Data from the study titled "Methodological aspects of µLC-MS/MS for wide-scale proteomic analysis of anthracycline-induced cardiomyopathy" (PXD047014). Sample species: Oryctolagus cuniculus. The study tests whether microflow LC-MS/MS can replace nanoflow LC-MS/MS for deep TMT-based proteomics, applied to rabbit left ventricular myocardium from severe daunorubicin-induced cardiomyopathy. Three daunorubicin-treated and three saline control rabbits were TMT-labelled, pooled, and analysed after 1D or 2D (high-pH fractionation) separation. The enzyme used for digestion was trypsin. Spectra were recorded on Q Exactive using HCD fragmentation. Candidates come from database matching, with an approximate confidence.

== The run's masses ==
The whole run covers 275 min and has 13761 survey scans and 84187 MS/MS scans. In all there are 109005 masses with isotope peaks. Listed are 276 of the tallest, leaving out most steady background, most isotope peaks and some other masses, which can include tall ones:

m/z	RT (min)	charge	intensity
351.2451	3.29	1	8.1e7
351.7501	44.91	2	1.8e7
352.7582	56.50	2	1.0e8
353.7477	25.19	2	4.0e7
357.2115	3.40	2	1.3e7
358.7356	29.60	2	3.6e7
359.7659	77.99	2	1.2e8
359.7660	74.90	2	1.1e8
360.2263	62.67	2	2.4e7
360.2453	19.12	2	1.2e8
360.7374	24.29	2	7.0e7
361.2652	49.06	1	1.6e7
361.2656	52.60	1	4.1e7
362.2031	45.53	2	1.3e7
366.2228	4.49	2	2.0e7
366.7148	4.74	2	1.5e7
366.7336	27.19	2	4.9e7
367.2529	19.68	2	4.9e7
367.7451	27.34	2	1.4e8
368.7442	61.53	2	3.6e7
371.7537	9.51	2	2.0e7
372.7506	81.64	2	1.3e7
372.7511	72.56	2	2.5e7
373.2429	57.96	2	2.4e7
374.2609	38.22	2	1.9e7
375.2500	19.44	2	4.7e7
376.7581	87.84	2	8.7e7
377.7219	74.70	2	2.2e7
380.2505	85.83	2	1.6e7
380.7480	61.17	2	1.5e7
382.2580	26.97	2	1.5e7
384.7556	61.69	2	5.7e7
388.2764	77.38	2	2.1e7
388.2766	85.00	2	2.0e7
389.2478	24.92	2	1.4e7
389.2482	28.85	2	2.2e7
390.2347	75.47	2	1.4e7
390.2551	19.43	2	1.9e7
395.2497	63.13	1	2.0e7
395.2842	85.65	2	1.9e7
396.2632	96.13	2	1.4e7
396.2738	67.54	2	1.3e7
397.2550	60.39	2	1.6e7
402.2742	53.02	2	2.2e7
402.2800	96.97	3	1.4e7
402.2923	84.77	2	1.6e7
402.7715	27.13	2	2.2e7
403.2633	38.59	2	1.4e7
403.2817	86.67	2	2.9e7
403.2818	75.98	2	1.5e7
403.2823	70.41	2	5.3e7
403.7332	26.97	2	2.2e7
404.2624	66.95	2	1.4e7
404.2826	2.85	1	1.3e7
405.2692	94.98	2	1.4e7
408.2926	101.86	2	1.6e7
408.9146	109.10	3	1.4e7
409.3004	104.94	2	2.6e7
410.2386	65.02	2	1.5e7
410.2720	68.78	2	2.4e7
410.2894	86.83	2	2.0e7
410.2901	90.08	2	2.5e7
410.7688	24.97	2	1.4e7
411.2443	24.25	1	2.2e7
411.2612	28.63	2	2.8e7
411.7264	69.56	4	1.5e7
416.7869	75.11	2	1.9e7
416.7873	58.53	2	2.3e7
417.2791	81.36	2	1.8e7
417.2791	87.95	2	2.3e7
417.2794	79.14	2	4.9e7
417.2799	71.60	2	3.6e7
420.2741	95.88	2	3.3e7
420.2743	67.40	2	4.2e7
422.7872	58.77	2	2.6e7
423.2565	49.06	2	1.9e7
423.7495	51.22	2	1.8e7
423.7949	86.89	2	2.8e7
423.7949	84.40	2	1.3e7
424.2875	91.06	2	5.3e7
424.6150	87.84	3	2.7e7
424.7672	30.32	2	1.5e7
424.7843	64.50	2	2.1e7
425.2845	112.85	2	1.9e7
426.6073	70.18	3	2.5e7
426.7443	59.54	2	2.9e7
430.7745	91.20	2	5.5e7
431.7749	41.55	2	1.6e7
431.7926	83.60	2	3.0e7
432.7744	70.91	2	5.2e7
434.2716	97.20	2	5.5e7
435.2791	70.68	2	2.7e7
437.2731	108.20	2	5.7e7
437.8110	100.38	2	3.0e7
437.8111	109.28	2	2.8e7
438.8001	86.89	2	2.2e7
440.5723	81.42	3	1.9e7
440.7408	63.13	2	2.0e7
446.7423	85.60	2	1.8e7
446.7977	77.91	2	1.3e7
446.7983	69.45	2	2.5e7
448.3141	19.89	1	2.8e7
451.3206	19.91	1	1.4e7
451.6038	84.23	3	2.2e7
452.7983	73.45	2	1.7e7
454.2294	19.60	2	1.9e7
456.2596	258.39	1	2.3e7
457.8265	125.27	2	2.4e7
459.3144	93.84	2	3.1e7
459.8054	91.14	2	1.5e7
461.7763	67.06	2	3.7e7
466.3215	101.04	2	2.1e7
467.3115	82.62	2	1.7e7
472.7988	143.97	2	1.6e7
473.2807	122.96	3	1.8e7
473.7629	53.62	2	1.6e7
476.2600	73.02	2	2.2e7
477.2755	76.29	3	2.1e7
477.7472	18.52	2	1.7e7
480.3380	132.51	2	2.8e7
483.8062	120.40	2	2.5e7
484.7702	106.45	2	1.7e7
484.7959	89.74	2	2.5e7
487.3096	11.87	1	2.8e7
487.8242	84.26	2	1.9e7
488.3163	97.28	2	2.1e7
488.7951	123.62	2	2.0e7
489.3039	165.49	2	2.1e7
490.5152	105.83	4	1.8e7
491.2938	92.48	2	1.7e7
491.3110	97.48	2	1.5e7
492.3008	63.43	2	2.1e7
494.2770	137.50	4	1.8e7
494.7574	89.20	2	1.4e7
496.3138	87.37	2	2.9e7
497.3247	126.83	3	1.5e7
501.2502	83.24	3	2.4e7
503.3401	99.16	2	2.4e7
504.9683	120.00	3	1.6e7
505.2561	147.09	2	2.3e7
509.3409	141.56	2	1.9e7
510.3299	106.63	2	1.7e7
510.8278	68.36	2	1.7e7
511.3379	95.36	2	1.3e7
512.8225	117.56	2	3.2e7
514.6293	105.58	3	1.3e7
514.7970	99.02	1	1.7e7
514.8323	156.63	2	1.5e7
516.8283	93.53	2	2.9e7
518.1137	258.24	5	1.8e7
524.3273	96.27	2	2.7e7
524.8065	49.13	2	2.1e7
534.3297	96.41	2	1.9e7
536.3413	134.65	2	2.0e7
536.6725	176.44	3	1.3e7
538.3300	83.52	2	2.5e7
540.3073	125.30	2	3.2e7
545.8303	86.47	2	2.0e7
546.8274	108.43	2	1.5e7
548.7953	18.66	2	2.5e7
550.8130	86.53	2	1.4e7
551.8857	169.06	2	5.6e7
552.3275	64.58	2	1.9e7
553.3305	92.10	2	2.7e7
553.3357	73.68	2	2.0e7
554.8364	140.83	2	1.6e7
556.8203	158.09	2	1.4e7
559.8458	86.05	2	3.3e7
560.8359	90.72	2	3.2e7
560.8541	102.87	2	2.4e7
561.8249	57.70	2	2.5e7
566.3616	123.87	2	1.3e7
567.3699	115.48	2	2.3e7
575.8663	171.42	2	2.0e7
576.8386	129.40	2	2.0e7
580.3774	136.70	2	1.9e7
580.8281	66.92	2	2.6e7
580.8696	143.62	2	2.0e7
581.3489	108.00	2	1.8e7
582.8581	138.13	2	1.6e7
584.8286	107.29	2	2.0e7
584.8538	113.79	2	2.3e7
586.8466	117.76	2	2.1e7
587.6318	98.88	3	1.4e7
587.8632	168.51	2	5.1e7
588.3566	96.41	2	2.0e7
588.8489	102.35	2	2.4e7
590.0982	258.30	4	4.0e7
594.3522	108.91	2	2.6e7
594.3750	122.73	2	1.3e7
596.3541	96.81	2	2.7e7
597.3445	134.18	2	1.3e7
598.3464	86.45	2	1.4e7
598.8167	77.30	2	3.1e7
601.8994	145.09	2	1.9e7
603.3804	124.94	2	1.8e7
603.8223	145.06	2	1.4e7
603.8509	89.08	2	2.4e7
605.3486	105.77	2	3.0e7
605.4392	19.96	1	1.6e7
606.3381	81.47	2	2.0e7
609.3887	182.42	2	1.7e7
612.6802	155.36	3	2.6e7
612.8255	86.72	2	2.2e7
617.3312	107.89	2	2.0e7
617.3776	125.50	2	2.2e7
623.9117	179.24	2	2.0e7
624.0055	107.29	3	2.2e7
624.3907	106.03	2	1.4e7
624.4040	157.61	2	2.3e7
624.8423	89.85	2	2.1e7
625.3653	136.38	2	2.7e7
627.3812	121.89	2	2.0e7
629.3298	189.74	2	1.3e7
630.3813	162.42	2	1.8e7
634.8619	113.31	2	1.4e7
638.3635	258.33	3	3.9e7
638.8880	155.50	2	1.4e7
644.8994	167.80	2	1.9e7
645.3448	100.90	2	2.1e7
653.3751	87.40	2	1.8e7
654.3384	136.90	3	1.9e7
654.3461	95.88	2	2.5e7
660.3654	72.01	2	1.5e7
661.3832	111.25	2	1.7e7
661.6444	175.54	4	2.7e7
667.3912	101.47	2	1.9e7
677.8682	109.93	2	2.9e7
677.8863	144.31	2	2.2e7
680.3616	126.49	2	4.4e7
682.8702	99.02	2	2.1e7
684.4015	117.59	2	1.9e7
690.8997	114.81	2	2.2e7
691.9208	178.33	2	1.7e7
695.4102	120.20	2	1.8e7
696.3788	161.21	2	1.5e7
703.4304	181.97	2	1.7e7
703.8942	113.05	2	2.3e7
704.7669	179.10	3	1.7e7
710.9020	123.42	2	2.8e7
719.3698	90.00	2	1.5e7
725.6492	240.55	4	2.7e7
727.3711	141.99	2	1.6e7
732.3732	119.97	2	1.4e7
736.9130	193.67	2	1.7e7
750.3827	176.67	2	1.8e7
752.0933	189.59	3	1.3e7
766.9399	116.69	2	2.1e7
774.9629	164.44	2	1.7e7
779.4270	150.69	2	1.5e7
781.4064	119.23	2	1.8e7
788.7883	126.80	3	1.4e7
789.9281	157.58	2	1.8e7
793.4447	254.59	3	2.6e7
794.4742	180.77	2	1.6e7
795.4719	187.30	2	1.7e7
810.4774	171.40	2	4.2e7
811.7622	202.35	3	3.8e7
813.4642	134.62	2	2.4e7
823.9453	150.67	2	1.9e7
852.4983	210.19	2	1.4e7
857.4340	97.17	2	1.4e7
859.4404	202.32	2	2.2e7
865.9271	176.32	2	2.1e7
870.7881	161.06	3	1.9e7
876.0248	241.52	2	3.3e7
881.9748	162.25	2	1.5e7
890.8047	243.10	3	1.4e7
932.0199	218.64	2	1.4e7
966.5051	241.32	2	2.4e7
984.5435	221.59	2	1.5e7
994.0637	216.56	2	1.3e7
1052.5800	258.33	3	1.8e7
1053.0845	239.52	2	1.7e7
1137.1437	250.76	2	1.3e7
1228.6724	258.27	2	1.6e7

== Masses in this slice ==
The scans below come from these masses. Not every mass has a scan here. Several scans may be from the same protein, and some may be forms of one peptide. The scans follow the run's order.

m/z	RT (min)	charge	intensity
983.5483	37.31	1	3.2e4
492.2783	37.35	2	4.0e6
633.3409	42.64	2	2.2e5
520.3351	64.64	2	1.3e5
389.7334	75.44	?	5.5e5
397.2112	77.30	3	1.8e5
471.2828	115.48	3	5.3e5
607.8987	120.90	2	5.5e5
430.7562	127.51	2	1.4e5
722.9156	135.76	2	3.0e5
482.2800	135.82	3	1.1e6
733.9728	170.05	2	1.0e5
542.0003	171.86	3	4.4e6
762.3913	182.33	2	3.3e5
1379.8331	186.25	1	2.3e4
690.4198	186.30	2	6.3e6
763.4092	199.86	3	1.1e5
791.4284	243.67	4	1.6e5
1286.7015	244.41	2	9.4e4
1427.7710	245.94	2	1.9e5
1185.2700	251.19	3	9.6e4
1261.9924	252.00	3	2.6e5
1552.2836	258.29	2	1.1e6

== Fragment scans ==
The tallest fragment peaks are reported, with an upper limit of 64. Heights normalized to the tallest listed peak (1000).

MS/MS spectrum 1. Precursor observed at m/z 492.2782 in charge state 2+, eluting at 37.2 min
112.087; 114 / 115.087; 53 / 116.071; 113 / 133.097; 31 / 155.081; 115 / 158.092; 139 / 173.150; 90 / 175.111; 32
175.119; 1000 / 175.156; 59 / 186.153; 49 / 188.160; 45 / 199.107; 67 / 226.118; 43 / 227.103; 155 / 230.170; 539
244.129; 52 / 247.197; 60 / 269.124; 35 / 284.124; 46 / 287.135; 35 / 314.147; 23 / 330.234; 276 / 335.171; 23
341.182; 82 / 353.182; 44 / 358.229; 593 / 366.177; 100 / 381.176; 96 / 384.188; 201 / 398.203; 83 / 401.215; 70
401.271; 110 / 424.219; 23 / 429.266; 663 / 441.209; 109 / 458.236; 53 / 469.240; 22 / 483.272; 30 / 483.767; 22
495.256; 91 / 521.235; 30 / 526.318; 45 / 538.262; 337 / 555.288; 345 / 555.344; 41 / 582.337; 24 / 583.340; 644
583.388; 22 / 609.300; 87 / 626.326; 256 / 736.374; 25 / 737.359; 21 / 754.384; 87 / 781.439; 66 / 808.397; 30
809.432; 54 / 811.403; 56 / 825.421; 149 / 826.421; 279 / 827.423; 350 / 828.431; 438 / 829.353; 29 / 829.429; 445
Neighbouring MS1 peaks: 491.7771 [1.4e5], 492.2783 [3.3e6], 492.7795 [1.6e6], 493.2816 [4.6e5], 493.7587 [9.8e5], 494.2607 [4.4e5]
Possible identities:
1) (+229.16)-QAPGPER (good, 95%)
Protein: Alpha-crystallin B chain (CRYAB, P41316)
Peak assignments:
- 112.087: immonium R-17
- 155.081: int(PG)
- 158.092: y1-17
- 175.119: y1
- 199.107: int(PE-28)
- 226.118: int(APG)
- 227.103: int(PE)
- 230.170: cleaved tag
- 284.124: int(GPE)
- 287.135: y2-17
- 330.234: a1
- 358.229: b1
- 381.176: int(PGPE)
- 384.188: y3-17
- 401.215: y3
- 401.271: a2
- 429.266: b2
- 441.209: y4-17
- 458.236: y4
- 483.272: precursor-18^2+
- 483.767: precursor-17^2+
- 526.318: b3
- 538.262: y5-17
- 555.288: y5
- 555.344: a4
- 583.340: b4
- 609.300: y6-17
- 626.326: y6
- 781.439: a6
- 809.432: b6

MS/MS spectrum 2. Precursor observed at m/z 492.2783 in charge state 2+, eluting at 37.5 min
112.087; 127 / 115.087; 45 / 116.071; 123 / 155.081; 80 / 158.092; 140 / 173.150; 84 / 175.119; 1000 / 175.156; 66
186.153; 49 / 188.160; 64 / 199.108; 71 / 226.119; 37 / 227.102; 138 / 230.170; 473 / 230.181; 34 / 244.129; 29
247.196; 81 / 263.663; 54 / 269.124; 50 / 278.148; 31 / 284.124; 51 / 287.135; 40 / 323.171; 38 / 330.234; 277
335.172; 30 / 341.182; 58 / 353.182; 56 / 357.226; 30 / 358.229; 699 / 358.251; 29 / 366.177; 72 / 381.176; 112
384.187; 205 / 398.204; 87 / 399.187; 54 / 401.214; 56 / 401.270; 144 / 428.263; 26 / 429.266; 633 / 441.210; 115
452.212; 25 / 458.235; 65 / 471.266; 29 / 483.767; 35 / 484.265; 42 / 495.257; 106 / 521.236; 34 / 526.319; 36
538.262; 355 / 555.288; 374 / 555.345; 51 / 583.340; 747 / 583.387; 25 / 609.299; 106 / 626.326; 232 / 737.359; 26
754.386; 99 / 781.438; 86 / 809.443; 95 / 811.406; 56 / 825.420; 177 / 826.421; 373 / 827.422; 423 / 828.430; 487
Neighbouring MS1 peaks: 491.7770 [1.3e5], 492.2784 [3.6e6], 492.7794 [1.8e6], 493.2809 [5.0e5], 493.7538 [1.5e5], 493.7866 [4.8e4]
The same precursor as scan 1 and at about the same time. Recurring here: that scan's b3, b4, b6, y1, y3, y4, y5 and y6.
Possible identities:
1) (+229.16)-QAPGPER (good, 95%)
Protein: Alpha-crystallin B chain (CRYAB, P41316)
Peak assignments:
- 112.087: immonium R-17
- 155.081: int(PG)
- 158.092: y1-17
- 175.119: y1
- 199.108: int(PE-28)
- 226.119: int(APG)
- 227.102: int(PE)
- 230.170: cleaved tag
- 278.148: y5^2+
- 284.124: int(GPE)
- 287.135: y2-17
- 323.171: int(APGP)
- 330.234: a1
- 358.229: b1
- 381.176: int(PGPE)
- 384.187: y3-17
- 401.214: y3
- 401.270: a2
- 429.266: b2
- 441.210: y4-17
- 458.235: y4
- 483.767: precursor-17^2+
- 484.265: precursor-17^2+ iso1
- 526.319: b3
- 538.262: y5-17
- 555.288: y5
- 555.345: a4
- 583.340: b4
- 609.299: y6-17
- 626.326: y6
- 781.438: a6
- 809.443: b6

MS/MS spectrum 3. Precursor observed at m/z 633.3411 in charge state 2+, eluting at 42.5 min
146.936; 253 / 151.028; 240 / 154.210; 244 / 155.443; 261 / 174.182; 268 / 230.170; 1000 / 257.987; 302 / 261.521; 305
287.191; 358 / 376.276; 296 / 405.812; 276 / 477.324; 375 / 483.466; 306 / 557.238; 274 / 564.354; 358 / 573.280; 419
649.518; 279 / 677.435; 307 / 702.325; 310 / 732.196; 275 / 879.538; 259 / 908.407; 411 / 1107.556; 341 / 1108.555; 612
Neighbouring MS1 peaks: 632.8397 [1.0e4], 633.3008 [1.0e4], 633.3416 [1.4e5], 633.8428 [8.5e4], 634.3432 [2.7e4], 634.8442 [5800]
Possible identities:
1) (+229.16)-GGNDESTK(+229.16) (firm, 99%)
Protein: Superoxide dismutase [Cu-Zn] (SOD1, P09212)
Peak assignments:
- 230.170: cleaved tag
- 287.191: b1
- 376.276: y1
- 477.324: y2
- 564.354: y3
- 573.280: b4
- 702.325: b5

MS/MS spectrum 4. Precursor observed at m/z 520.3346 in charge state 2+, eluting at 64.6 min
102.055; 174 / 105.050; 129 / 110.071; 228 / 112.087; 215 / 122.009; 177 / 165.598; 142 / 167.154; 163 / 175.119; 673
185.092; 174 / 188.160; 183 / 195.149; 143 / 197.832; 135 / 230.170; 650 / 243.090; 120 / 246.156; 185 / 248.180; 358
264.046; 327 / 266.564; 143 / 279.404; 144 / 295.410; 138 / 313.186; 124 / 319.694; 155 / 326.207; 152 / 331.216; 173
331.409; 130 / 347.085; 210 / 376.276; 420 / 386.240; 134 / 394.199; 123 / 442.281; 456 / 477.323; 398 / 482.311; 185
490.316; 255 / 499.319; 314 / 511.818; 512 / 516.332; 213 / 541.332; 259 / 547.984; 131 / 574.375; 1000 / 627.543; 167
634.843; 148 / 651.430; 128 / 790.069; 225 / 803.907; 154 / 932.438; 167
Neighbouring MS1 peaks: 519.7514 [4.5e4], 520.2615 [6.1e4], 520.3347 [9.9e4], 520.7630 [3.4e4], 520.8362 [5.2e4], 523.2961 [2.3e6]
Possible identities: no reliable match

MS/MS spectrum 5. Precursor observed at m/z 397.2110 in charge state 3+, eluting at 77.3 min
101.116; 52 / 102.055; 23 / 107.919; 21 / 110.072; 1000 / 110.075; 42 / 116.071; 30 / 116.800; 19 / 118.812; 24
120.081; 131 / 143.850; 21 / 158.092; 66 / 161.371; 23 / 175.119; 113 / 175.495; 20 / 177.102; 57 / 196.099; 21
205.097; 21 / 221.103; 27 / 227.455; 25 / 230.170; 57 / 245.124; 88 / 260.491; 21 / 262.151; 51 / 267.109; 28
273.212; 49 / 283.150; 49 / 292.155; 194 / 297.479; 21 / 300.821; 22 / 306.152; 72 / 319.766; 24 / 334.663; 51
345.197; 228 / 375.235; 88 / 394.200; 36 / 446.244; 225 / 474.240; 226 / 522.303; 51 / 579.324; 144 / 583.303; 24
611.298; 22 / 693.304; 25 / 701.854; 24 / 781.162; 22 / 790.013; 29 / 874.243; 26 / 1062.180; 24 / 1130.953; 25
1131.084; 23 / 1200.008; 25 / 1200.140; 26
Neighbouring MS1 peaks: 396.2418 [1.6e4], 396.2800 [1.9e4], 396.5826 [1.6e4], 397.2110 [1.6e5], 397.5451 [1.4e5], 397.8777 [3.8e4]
Possible identities:
1) (+229.16)-DEHGFISR (firm, 99%)
Protein: Alpha-crystallin B chain (CRYAB, P41316)
Peak assignments:
- 102.055: immonium E
- 110.072: immonium H
- 120.081: immonium F
- 158.092: y1-17
- 175.119: y1
- 177.102: int(GF-28)
- 205.097: int(GF)
- 230.170: cleaved tag
- 245.124: y2-17
- 262.151: y2
- 267.109: int(EH)
- 306.152: b3^2+
- 334.663: b4^2+
- 345.197: b1
- 375.235: y3
- 446.244: a2
- 474.240: b2
- 522.303: y4
- 579.324: y5
- 583.303: a3
- 611.298: b3

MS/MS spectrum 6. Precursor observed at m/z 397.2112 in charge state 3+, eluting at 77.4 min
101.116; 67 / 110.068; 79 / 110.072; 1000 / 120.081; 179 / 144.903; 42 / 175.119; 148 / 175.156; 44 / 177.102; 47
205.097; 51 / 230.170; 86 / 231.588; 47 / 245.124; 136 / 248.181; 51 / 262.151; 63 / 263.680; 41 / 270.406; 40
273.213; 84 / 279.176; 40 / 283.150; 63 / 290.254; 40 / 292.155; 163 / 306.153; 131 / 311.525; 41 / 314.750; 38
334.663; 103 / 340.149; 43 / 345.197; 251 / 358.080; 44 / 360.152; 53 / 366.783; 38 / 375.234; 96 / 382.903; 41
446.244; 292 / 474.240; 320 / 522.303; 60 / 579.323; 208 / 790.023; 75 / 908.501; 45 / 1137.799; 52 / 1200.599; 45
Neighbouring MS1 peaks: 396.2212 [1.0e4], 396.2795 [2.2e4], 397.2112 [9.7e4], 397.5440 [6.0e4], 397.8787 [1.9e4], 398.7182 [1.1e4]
The same precursor as scan 5 and at about the same time. Recurring here: scan 5's b2, b3^2+, b4^2+, y1, y2, y3, y4 and y5.
Possible identities:
1) (+229.16)-DEHGFISR (firm, 99%)
Protein: Alpha-crystallin B chain (CRYAB, P41316)
Peak assignments:
- 110.072: immonium H
- 120.081: immonium F
- 175.119: y1
- 177.102: int(GF-28)
- 205.097: int(GF)
- 230.170: cleaved tag
- 245.124: y2-17
- 262.151: y2
- 306.153: b3^2+
- 334.663: b4^2+
- 345.197: b1
- 375.234: y3
- 446.244: a2
- 474.240: b2
- 522.303: y4
- 579.323: y5

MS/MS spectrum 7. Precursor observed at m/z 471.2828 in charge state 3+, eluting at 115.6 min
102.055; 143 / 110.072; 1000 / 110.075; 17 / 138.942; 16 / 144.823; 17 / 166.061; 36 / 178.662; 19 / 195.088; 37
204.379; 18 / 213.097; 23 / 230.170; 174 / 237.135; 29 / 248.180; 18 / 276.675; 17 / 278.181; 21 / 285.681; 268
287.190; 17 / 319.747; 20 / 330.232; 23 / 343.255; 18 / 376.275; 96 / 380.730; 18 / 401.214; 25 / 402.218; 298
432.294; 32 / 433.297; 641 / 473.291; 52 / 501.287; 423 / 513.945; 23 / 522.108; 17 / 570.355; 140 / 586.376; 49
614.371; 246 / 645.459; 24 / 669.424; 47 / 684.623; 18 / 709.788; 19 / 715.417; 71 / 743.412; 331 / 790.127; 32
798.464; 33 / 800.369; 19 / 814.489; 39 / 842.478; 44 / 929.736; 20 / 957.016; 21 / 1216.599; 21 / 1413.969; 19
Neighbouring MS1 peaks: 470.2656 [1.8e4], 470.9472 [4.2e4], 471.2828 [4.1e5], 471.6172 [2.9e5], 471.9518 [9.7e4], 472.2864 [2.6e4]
Possible identities:
1) (+229.16)-GDVIEVHGK(+229.16) (firm, 99%)
Protein: Alpha-crystallin B chain (CRYAB, P41316)
Peak assignments:
- 102.055: immonium E
- 110.072: immonium H
- 195.088: int(HG)
- 230.170: cleaved tag
- 237.135: int(VH)
- 285.681: y3^2+
- 287.190: b1
- 376.275: y1
- 402.218: b2
- 433.297: y2
- 473.291: a3
- 501.287: b3
- 570.355: y3
- 586.376: a4
- 614.371: b4
- 669.424: y4
- 715.417: a5
- 743.412: b5
- 798.464: y5
- 814.489: a6
- 842.478: b6

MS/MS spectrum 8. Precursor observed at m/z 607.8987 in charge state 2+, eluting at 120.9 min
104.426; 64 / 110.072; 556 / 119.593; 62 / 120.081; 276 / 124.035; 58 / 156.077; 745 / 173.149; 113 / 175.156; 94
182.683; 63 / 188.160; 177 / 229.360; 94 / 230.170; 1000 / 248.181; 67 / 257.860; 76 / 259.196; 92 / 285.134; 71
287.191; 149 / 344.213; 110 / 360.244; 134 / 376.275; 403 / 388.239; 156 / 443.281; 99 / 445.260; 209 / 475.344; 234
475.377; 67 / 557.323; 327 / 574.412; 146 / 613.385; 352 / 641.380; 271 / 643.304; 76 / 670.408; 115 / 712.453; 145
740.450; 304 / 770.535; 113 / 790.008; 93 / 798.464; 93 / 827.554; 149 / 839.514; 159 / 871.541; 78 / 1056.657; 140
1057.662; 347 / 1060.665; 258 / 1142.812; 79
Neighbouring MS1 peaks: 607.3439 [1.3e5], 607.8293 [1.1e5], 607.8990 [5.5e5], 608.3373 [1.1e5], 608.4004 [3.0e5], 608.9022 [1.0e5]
Possible identities:
1) (+229.16)-GTGPVVVK(+229.16) (firm, 99%)
Protein: Superoxide dismutase [Cu-Zn] (SOD1, P09212)
Peak assignments:
- 230.170: cleaved tag
- 259.196: a1
- 287.191: b1
- 360.244: a2
- 376.275: y1
- 388.239: b2
- 445.260: b3
- 475.344: y2
- 574.412: y3
- 613.385: a5
- 641.380: b5
- 712.453: a6
- 740.450: b6
- 770.535: y5
- 827.554: y6
- 839.514: b7

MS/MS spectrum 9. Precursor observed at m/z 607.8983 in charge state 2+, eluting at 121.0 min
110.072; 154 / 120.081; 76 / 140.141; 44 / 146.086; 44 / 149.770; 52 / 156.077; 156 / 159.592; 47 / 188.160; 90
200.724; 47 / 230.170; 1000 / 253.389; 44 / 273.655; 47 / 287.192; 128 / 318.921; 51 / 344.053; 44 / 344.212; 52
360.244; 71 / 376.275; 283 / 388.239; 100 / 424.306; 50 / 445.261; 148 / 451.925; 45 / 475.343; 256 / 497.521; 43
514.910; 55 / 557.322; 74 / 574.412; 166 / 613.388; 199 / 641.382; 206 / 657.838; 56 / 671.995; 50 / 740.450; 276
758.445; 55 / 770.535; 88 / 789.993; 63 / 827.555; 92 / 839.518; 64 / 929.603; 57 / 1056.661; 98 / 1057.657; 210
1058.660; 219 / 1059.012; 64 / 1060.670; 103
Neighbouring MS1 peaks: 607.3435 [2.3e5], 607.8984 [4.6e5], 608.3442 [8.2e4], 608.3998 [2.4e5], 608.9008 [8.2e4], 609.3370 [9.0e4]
The same precursor as scan 8 and at about the same time. Shared peaks include scan 8's b5, b6, b7, y1, y2, y3, y5 and y6.
Possible identities:
1) (+229.16)-GTGPVVVK(+229.16) (firm, 99%)
Protein: Superoxide dismutase [Cu-Zn] (SOD1, P09212)
Peak assignments:
- 230.170: cleaved tag
- 287.192: b1
- 360.244: a2
- 376.275: y1
- 388.239: b2
- 445.261: b3
- 475.343: y2
- 574.412: y3
- 613.388: a5
- 641.382: b5
- 740.450: b6
- 770.535: y5
- 827.555: y6
- 839.518: b7

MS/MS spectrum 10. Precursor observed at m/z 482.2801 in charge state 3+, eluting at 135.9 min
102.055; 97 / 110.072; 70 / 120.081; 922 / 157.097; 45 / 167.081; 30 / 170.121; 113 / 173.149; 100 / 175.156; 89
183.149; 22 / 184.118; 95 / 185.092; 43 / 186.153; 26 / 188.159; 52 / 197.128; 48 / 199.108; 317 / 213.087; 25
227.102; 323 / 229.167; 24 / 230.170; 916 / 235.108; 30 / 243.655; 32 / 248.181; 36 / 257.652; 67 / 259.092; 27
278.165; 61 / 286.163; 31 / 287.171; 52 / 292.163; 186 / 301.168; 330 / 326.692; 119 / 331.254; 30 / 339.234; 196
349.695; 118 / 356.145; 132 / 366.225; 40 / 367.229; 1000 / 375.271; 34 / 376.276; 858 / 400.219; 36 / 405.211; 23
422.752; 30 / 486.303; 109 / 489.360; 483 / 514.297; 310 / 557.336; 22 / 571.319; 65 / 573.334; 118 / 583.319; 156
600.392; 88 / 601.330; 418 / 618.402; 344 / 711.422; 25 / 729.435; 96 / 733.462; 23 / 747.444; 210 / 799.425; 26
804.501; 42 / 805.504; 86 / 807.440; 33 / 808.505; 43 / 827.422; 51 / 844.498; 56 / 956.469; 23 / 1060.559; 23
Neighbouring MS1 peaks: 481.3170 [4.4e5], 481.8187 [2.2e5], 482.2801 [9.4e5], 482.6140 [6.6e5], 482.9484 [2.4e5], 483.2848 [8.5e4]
Possible identities:
1) (+229.16)-HFSPEELK(+229.16) (firm, 99%)
Protein: Alpha-crystallin B chain (CRYAB, P41316)
Peak assignments:
- 102.055: immonium E
- 110.072: immonium H
- 120.081: immonium F
- 157.097: int(SP-28)
- 167.081: int(SP-18)
- 184.118: b1^2+
- 185.092: int(SP)
- 199.108: int(PE-28)
- 227.102: int(PE)
- 230.170: cleaved tag
- 235.108: int(FS)
- 257.652: b2^2+
- 259.092: int(EE)
- 292.163: b3-18^2+
- 301.168: b3^2+
- 339.234: a1
- 349.695: b4^2+
- 356.145: int(PEE)
- 367.229: b1
- 376.276: y1
- 405.211: b5-18^2+
- 422.752: y5^2+
- 486.303: a2
- 489.360: y2
- 514.297: b2
- 573.334: a3
- 583.319: b3-18
- 600.392: y3-18
- 601.330: b3
- 618.402: y3
- 729.435: y4-18
- 747.444: y4
- 799.425: a5
- 827.422: b5
- 844.498: y5
- 956.469: b6

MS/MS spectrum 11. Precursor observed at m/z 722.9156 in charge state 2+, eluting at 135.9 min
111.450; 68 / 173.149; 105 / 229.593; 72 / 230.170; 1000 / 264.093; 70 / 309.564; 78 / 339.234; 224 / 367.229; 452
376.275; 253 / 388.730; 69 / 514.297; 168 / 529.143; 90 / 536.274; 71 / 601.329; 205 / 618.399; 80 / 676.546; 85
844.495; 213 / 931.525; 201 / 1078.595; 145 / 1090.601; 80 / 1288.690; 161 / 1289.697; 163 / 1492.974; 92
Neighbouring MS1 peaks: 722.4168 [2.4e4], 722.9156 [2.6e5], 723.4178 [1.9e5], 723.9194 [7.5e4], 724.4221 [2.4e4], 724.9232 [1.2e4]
The same neutral mass as scan 10, in a different charge state and at about the same time. Recurring here: scan 10's b1, b2, b3, y1, y3 and y5.
Possible identities:
1) (+229.16)-HFSPEELK(+229.16) (firm, 99%)
Protein: Alpha-crystallin B chain (CRYAB, P41316)
Peak assignments:
- 230.170: cleaved tag
- 339.234: a1
- 367.229: b1
- 376.275: y1
- 514.297: b2
- 601.329: b3
- 618.399: y3
- 844.495: y5
- 931.525: y6
- 1078.595: y7

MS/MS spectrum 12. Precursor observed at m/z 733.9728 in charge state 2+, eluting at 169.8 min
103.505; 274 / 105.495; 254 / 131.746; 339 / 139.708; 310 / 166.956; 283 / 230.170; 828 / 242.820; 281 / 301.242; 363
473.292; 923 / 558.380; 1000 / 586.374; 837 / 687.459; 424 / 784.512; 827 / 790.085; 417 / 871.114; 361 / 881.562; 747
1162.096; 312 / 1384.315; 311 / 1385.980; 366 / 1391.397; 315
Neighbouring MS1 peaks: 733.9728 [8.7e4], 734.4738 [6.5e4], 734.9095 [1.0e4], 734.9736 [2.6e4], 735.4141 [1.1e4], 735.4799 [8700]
Possible identities:
1) (+229.16)-VSGIPPPTLK(+229.16) (good, 90%)
Protein: Titin (O97754)
Peak assignments:
- 230.170: cleaved tag
- 301.242: a1
- 473.292: b3
- 558.380: a4
- 586.374: b4
- 687.459: y4
- 784.512: y5
- 881.562: y6

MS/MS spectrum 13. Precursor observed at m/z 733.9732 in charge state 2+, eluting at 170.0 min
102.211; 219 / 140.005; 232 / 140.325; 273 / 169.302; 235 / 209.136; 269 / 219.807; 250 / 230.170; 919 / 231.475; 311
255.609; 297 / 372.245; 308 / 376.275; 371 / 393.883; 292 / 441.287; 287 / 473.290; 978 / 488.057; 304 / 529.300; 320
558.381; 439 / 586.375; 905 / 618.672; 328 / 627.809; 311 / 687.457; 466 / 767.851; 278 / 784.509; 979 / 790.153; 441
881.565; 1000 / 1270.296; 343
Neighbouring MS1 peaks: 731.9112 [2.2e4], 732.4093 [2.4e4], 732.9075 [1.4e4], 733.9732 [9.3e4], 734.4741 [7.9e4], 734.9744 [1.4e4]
Same precursor as scan 12 and at about the same time. Recurring here: that scan's b3, b4, y4, y5 and y6.
Possible identities:
1) (+229.16)-VSGIPPPTLK(+229.16) (firm, 99%)
Protein: Titin (O97754)
Peak assignments:
- 230.170: cleaved tag
- 376.275: y1
- 441.287: y6^2+
- 473.290: b3
- 558.381: a4
- 586.375: b4
- 687.457: y4
- 784.509: y5
- 881.565: y6

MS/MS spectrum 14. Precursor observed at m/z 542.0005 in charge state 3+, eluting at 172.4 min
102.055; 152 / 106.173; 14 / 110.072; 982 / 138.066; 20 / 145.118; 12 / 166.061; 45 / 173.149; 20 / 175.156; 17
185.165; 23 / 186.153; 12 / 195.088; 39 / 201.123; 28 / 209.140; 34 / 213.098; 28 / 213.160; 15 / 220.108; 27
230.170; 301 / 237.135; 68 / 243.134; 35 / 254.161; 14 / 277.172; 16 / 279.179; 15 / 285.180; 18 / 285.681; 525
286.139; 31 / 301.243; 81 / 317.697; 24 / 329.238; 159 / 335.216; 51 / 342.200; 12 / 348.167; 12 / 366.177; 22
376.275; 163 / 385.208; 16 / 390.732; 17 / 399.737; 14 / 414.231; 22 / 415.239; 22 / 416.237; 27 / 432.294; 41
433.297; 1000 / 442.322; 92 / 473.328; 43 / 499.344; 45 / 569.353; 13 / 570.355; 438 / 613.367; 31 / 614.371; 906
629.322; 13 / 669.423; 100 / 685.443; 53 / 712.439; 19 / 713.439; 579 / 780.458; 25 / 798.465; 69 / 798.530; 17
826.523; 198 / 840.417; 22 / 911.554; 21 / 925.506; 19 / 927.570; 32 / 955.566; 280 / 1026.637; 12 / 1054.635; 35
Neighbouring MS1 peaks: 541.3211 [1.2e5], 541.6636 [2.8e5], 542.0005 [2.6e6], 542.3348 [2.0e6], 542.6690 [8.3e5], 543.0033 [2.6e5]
Against scan 7, this peptide measures about 212.15 Da heavier. Shared peaks include that scan's y1, y2, y3, y3^2+, y4 and y5. Shifted by that mass: scan 7's b1 to 499.344 (b3 here), b2 to 614.371 (b4 here), b3 to 713.439 (b5 here), b4 to 826.523 (b6 here), b5 to 955.566 (b7 here).
Possible identities:
1) (+229.16)-VLGDVIEVHGK(+229.16) (firm, 99%)
Protein: Alpha-crystallin B chain (CRYAB, P41316)
Peak assignments:
- 102.055: immonium E
- 110.072: immonium H
- 185.165: int(VI-28)
- 195.088: int(HG)
- 209.140: int(VH-28)
- 213.160: int(VI)
- 230.170: cleaved tag
- 237.135: int(VH)
- 243.134: int(IE)
- 277.172: y3-17^2+
- 285.681: y3^2+
- 286.139: int(LGD)
- 301.243: a1
- 329.238: b1
- 335.216: y4^2+
- 342.200: int(VIE)
- 348.167: int(EVH-18)
- 366.177: int(EVH)
- 376.275: y1
- 385.208: int(LGDV)
- 390.732: y5-18^2+
- 399.737: y5^2+
- 433.297: y2
- 442.322: b2
- 499.344: b3
- 570.355: y3
- 614.371: b4
- 669.423: y4
- 685.443: a5
- 713.439: b5
- 780.458: y5-18
- 798.465: y5
- 798.530: a6
- 826.523: b6
- 911.554: y6
- 927.570: a7
- 955.566: b7
- 1026.637: a8
- 1054.635: b8

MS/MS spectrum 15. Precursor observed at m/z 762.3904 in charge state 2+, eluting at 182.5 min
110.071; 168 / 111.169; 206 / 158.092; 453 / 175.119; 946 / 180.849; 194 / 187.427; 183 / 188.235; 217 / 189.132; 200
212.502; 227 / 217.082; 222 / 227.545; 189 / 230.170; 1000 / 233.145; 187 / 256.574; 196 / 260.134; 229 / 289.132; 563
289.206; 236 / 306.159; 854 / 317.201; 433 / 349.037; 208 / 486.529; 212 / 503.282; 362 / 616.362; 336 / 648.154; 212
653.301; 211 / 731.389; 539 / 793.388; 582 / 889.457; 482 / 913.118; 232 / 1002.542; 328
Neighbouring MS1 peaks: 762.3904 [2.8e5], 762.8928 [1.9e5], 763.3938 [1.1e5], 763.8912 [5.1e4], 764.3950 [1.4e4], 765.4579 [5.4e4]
Possible identities:
1) (+229.16)-SWIDTGLSEMR (firm, 99%)
Protein: Alpha-crystallin B chain (CRYAB, P41316)
Peak assignments:
- 158.092: y1-17
- 175.119: y1
- 217.082: int(DT)
- 230.170: cleaved tag
- 289.132: y2-17
- 289.206: a1
- 306.159: y2
- 317.201: b1
- 503.282: b2
- 616.362: b3
- 731.389: b4
- 793.388: y7
- 889.457: b6
- 1002.542: b7

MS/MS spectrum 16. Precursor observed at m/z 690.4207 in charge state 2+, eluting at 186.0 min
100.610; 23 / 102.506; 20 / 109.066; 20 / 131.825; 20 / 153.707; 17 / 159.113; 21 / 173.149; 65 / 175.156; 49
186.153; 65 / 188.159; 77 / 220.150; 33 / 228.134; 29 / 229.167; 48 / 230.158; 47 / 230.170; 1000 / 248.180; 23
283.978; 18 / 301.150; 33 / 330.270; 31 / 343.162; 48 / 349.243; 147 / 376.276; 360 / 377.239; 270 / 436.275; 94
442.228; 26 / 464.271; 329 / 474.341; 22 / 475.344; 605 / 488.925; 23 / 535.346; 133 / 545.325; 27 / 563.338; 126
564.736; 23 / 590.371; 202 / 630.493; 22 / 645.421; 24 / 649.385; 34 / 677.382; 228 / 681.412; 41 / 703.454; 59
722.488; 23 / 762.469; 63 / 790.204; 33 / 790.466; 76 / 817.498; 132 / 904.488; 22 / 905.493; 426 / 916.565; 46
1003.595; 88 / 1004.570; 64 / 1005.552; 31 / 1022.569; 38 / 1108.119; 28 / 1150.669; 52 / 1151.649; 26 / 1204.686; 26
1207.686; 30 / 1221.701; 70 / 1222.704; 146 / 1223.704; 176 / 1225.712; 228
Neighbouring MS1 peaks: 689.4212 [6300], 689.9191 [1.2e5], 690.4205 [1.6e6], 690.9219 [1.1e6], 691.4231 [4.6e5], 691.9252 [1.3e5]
Possible identities:
1) (+229.16)-FSVNLDVK(+229.16) (firm, 99%)
Protein: Alpha-crystallin B chain (CRYAB, P41316)
Peak assignments:
- 228.134: int(NL)
- 230.170: cleaved tag
- 301.150: int(SVN)
- 343.162: int(NLD)
- 349.243: a1
- 376.276: y1
- 377.239: b1
- 436.275: a2
- 442.228: int(VNLD)
- 464.271: b2
- 475.344: y2
- 535.346: a3
- 545.325: b3-18
- 563.338: b3
- 590.371: y3
- 649.385: a4
- 677.382: b4
- 681.412: precursor-18^2+
- 703.454: y4
- 762.469: a5
- 790.466: b5
- 817.498: y5
- 905.493: b6
- 916.565: y6
- 1003.595: y7
- 1004.570: b7

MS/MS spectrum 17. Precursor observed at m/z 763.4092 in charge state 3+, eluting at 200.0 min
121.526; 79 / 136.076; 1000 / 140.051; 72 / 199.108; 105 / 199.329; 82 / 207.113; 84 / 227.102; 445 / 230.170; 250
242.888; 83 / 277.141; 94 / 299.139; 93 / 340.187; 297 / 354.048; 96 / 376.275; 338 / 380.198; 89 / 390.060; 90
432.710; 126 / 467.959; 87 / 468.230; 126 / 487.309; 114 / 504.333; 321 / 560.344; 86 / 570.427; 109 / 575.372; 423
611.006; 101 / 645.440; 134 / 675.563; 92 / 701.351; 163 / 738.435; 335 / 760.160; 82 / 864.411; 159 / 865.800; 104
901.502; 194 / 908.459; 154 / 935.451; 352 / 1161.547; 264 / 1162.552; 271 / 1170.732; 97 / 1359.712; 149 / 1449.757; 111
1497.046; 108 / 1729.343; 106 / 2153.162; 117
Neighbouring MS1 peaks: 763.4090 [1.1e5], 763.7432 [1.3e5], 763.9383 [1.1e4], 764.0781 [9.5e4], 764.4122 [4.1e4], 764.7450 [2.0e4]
Possible identities: no confident match

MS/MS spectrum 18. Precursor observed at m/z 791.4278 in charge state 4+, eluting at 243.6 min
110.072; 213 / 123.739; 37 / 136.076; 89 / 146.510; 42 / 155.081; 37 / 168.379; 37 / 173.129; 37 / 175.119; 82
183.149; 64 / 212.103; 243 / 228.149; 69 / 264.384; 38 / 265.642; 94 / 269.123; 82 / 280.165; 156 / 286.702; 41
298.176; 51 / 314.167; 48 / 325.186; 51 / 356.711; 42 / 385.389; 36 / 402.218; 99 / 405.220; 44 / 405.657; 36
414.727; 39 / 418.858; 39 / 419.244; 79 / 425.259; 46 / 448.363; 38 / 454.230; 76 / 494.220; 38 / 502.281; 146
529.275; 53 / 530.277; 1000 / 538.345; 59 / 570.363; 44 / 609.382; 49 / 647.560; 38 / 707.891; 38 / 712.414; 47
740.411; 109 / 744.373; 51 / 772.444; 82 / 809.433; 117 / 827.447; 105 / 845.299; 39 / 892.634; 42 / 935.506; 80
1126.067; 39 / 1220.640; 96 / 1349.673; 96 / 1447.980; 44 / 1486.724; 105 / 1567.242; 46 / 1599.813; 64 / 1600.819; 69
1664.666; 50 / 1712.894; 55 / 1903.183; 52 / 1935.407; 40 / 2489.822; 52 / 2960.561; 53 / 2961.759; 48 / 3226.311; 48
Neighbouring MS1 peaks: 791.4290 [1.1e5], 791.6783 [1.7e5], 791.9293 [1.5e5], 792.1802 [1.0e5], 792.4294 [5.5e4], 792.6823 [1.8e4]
Possible identities:
1) (+229.16)-DGQPLSLGPNIEIIHEGLDYYALHIR (firm, 99%)
Protein: Titin (O97754)
Peak assignments:
- 110.072: immonium H
- 136.076: immonium Y
- 155.081: int(GP)
- 175.119: y1
- 212.103: int(PN)
- 269.123: int(GPN)
- 280.165: int(PLS-18)
- 298.176: int(PLS)
- 325.186: int(PNI)
- 402.218: b2
- 425.259: y3
- 454.230: int(PNIE)
- 502.281: a3
- 530.277: b3
- 538.345: y4
- 609.382: y5
- 712.414: a5
- 740.411: b5
- 772.444: y6
- 809.433: b6-18
- 827.447: b6
- 935.506: y7
- 1220.640: y10
- 1349.673: y11
- 1486.724: y12
- 1599.813: y13
- 1600.819: y13 iso1
- 1712.894: y14

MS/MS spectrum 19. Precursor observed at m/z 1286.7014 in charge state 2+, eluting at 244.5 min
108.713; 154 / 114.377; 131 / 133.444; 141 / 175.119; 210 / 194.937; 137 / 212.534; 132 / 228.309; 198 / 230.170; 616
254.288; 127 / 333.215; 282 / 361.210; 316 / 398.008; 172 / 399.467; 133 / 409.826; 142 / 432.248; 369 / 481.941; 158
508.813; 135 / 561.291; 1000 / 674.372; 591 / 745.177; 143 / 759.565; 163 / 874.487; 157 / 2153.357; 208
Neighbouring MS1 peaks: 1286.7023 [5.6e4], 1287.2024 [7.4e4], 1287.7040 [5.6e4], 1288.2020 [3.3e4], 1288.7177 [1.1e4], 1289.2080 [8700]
Possible identities:
1) (+229.16)-MAEILSGTESVPLTQVAQEALR (good, 90%)
Protein: Titin (O97754)
Peak assignments:
- 175.119: y1
- 230.170: cleaved tag
- 333.215: a1
- 361.210: b1
- 432.248: b2
- 561.291: b3
- 674.372: b4
- 874.487: b6

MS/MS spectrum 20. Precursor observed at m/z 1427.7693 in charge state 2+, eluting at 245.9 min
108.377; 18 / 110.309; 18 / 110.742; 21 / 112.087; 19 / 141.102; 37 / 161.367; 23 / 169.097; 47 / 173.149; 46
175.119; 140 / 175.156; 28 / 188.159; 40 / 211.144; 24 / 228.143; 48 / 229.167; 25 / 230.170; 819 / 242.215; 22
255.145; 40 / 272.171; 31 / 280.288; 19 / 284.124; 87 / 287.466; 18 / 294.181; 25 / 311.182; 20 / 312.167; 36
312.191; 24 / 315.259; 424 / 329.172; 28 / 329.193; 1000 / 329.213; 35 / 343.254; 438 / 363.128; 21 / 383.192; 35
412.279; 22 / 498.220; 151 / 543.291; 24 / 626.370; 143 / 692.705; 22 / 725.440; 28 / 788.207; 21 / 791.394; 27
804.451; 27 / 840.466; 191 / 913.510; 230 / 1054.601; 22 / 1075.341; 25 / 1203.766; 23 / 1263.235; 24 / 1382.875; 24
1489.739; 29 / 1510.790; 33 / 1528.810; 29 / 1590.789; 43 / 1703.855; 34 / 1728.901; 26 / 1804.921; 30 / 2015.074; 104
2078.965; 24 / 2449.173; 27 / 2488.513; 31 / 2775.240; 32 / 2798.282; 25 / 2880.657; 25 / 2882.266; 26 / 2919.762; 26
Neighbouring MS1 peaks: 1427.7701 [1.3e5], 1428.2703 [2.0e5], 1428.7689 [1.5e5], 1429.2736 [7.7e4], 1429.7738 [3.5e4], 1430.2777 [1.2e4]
Possible identities:
1) (+229.16)-IPADVDPLTITSSLSSDGVLTVN(+0.98)GPR (firm, 99%)
Protein: Alpha-crystallin B chain (CRYAB, P41316)
Peak assignments:
- 112.087: immonium R-17
- 141.102: int(PA-28)
- 169.097: int(PA)
- 175.119: y1
- 211.144: int(PL)
- 230.170: cleaved tag
- 255.145: y2-17
- 272.171: y2
- 284.124: int(PAD)
- 294.181: int(PLT-18)
- 311.182: y3-18
- 312.167: y3-17
- 312.191: int(PLT)
- 315.259: a1
- 329.193: y3
- 343.254: b1
- 383.192: int(PADV)
- 498.220: int(PADVD)
- 543.291: y5
- 626.370: b4
- 725.440: b5
- 840.466: b6
- 913.510: y9
- 1489.739: y15
- 1590.789: y16
- 1804.921: y18
- 2015.074: y20

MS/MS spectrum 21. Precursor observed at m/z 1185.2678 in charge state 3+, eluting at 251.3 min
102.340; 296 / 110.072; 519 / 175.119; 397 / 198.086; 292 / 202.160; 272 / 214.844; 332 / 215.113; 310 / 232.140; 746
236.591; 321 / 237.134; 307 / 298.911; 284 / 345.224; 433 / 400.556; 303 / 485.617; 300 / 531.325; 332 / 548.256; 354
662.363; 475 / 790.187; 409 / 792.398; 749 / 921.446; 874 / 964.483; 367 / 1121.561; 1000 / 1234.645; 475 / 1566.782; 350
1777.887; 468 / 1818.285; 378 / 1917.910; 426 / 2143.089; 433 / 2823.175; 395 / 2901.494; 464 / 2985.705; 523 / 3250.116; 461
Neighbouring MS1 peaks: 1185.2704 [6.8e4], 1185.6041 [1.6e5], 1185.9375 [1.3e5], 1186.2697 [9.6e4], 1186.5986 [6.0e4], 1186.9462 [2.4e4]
Possible identities:
1) HVGDLGNVTAGSNGVADVLIEDSVISLSGDMSVIGR (good, 90%)
Protein: Superoxide dismutase [Cu-Zn] (SOD1, P09212)
Peak assignments:
- 110.072: immonium H
- 175.119: y1
- 215.113: y2-17
- 232.140: y2
- 237.134: b2
- 345.224: y3
- 531.325: y5
- 662.363: y6
- 792.398: b8
- 921.446: y9
- 964.483: b10
- 1121.561: y11
- 1234.645: y12
- 1777.887: y17

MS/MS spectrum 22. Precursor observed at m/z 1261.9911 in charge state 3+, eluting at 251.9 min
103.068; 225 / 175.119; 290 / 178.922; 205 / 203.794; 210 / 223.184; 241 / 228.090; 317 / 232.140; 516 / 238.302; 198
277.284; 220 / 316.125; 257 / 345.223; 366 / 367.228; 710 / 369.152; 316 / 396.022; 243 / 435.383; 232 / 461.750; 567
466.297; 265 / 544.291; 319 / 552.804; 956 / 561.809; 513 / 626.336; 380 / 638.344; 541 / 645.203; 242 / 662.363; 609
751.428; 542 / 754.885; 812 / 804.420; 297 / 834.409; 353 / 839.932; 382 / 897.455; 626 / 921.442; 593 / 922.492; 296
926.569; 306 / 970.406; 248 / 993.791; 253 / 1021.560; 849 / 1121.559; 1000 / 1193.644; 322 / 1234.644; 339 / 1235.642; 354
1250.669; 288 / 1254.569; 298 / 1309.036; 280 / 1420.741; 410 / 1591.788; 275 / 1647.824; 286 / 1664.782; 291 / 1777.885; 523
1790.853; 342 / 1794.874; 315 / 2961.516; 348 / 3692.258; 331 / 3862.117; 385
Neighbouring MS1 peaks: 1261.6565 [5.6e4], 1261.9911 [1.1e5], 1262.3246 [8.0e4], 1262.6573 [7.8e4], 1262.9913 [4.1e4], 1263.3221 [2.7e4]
Possible identities:
1) (+229.16)-HVGDLGNVTAGSNGVADVLIEDSVISLSGDMSVIGR selected as M+1 (firm, 99%)
Protein: Superoxide dismutase [Cu-Zn] (SOD1, P09212)
Peak assignments:
- 175.119: y1
- 232.140: y2
- 316.125: int(GSNG)
- 345.223: y3
- 367.228: b1
- 461.750: b7^2+
- 466.297: b2
- 552.804: b9-18^2+
- 561.809: b9^2+
- 638.344: b4
- 662.363: y6
- 751.428: b5
- 754.885: b14^2+
- 804.420: b15^2+
- 834.409: y8
- 839.932: b16^2+
- 897.455: b17^2+
- 921.442: y9
- 922.492: b7
- 1021.560: b8
- 1121.559: y11
- 1193.644: b10
- 1234.644: y12
- 1235.642: y12 iso1
- 1250.669: b11
- 1420.741: y14
- 1777.885: y17

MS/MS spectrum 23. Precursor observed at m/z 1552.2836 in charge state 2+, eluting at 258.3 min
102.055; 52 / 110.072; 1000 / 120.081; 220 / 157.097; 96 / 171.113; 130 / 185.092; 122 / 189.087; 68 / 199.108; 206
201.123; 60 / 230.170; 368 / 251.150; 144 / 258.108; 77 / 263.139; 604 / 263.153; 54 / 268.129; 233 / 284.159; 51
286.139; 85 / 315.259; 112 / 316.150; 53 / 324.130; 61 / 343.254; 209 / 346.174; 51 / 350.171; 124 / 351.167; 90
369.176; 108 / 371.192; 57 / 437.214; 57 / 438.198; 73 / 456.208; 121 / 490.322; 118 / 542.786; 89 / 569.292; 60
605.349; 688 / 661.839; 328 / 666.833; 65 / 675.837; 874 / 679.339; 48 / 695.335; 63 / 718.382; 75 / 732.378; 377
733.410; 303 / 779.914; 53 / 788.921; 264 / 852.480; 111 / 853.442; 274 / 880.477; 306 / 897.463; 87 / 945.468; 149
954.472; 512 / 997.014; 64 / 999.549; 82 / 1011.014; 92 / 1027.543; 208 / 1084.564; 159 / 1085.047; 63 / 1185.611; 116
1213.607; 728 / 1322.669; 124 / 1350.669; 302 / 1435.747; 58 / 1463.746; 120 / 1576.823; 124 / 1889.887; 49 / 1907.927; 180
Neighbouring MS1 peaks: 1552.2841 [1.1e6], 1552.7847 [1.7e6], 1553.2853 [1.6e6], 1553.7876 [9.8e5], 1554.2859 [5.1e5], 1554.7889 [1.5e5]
Possible identities:
1) (+229.16)-LFDQFFGEHLLESDLFPTSTSLSPF (firm, 99%)
Protein: Alpha-crystallin B chain (CRYAB, P41316)
Peak assignments:
- 102.055: immonium E
- 110.072: immonium H
- 120.081: immonium F
- 157.097: int(SP-28)
- 171.113: int(PT-28)
- 185.092: int(SP)
- 189.087: int(TS)
- 199.108: int(PT)
- 201.123: int(SL)
- 230.170: cleaved tag
- 251.150: int(HL)
- 263.139: y2
- 268.129: int(PTS-18)
- 286.139: int(PTS)
- 315.259: a1
- 316.150: int(SDL)
- 324.130: int(GEH)
- 343.254: b1
- 346.174: int(FPT)
- 350.171: y3
- 437.214: int(GEHL)
- 490.322: b2
- 605.349: b3
- 733.410: b4
- 852.480: a5
- 853.442: b12^2+
- 880.477: b5
- 945.468: b14-18^2+
- 954.472: b14^2+
- 999.549: a6
- 1011.014: b15^2+
- 1027.543: b6
- 1084.564: b7
- 1185.611: a8
- 1213.607: b8
- 1322.669: a9
- 1350.669: b9
- 1435.747: a10
- 1463.746: b10
- 1576.823: b11
- 1907.927: b14

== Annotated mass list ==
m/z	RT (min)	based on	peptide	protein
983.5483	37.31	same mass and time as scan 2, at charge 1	(+229.16)-QAPGPER	CRYAB
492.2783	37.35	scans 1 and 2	(+229.16)-QAPGPER	CRYAB
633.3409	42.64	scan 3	(+229.16)-GGNDESTK(+229.16)	SOD1
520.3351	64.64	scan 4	unlabelled	-
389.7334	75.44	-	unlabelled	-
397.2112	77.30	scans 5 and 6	(+229.16)-DEHGFISR	CRYAB
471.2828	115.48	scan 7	(+229.16)-GDVIEVHGK(+229.16)	CRYAB
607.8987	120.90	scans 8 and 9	(+229.16)-GTGPVVVK(+229.16)	SOD1
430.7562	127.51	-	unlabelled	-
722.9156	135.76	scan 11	(+229.16)-HFSPEELK(+229.16)	CRYAB
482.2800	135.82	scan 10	(+229.16)-HFSPEELK(+229.16)	CRYAB
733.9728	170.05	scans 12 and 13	(+229.16)-VSGIPPPTLK(+229.16)	Titin (O97754)
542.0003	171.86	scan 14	(+229.16)-VLGDVIEVHGK(+229.16)	CRYAB
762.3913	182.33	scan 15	(+229.16)-SWIDTGLSEMR	CRYAB
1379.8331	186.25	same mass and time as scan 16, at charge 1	(+229.16)-FSVNLDVK(+229.16)	CRYAB
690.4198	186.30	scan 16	(+229.16)-FSVNLDVK(+229.16)	CRYAB
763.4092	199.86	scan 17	unlabelled	-
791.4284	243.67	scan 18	(+229.16)-DGQPLSLGPNIEIIHEGLDYYALHIR	Titin (O97754)
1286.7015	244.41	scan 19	(+229.16)-MAEILSGTESVPLTQVAQEALR	Titin (O97754)
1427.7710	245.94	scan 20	(+229.16)-IPADVDPLTITSSLSSDGVLTVN(+0.98)GPR	CRYAB
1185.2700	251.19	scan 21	HVGDLGNVTAGSNGVADVLIEDSVISLSGDMSVIGR	SOD1
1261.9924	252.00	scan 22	(+229.16)-HVGDLGNVTAGSNGVADVLIEDSVISLSGDMSVIGR selected as M+1	SOD1
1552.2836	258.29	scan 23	(+229.16)-LFDQFFGEHLLESDLFPTSTSLSPF	CRYAB

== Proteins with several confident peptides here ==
- Scans 1, 2, 5, 6, 7, 10, 11, 14, 15, 16, 20 and 23: 9 peptides of Alpha-crystallin B chain (CRYAB, P41316). These scans cover residues 23-47, 59-69, 75-90, 93-103, 109-116, 124-149 and 151-157 of its 175 residues.
- Scans 3, 8, 9, 21 and 22: 3 peptides of Superoxide dismutase [Cu-Zn] (SOD1, P09212). These scans cover residues 25-32, 80-115 and 129-136 of its 153 residues.
- Scans 12, 13, 18 and 19: 3 peptides of Titin (O97754). These scans cover residues 609-618, 622-647 and 706-727 of its 775 residues.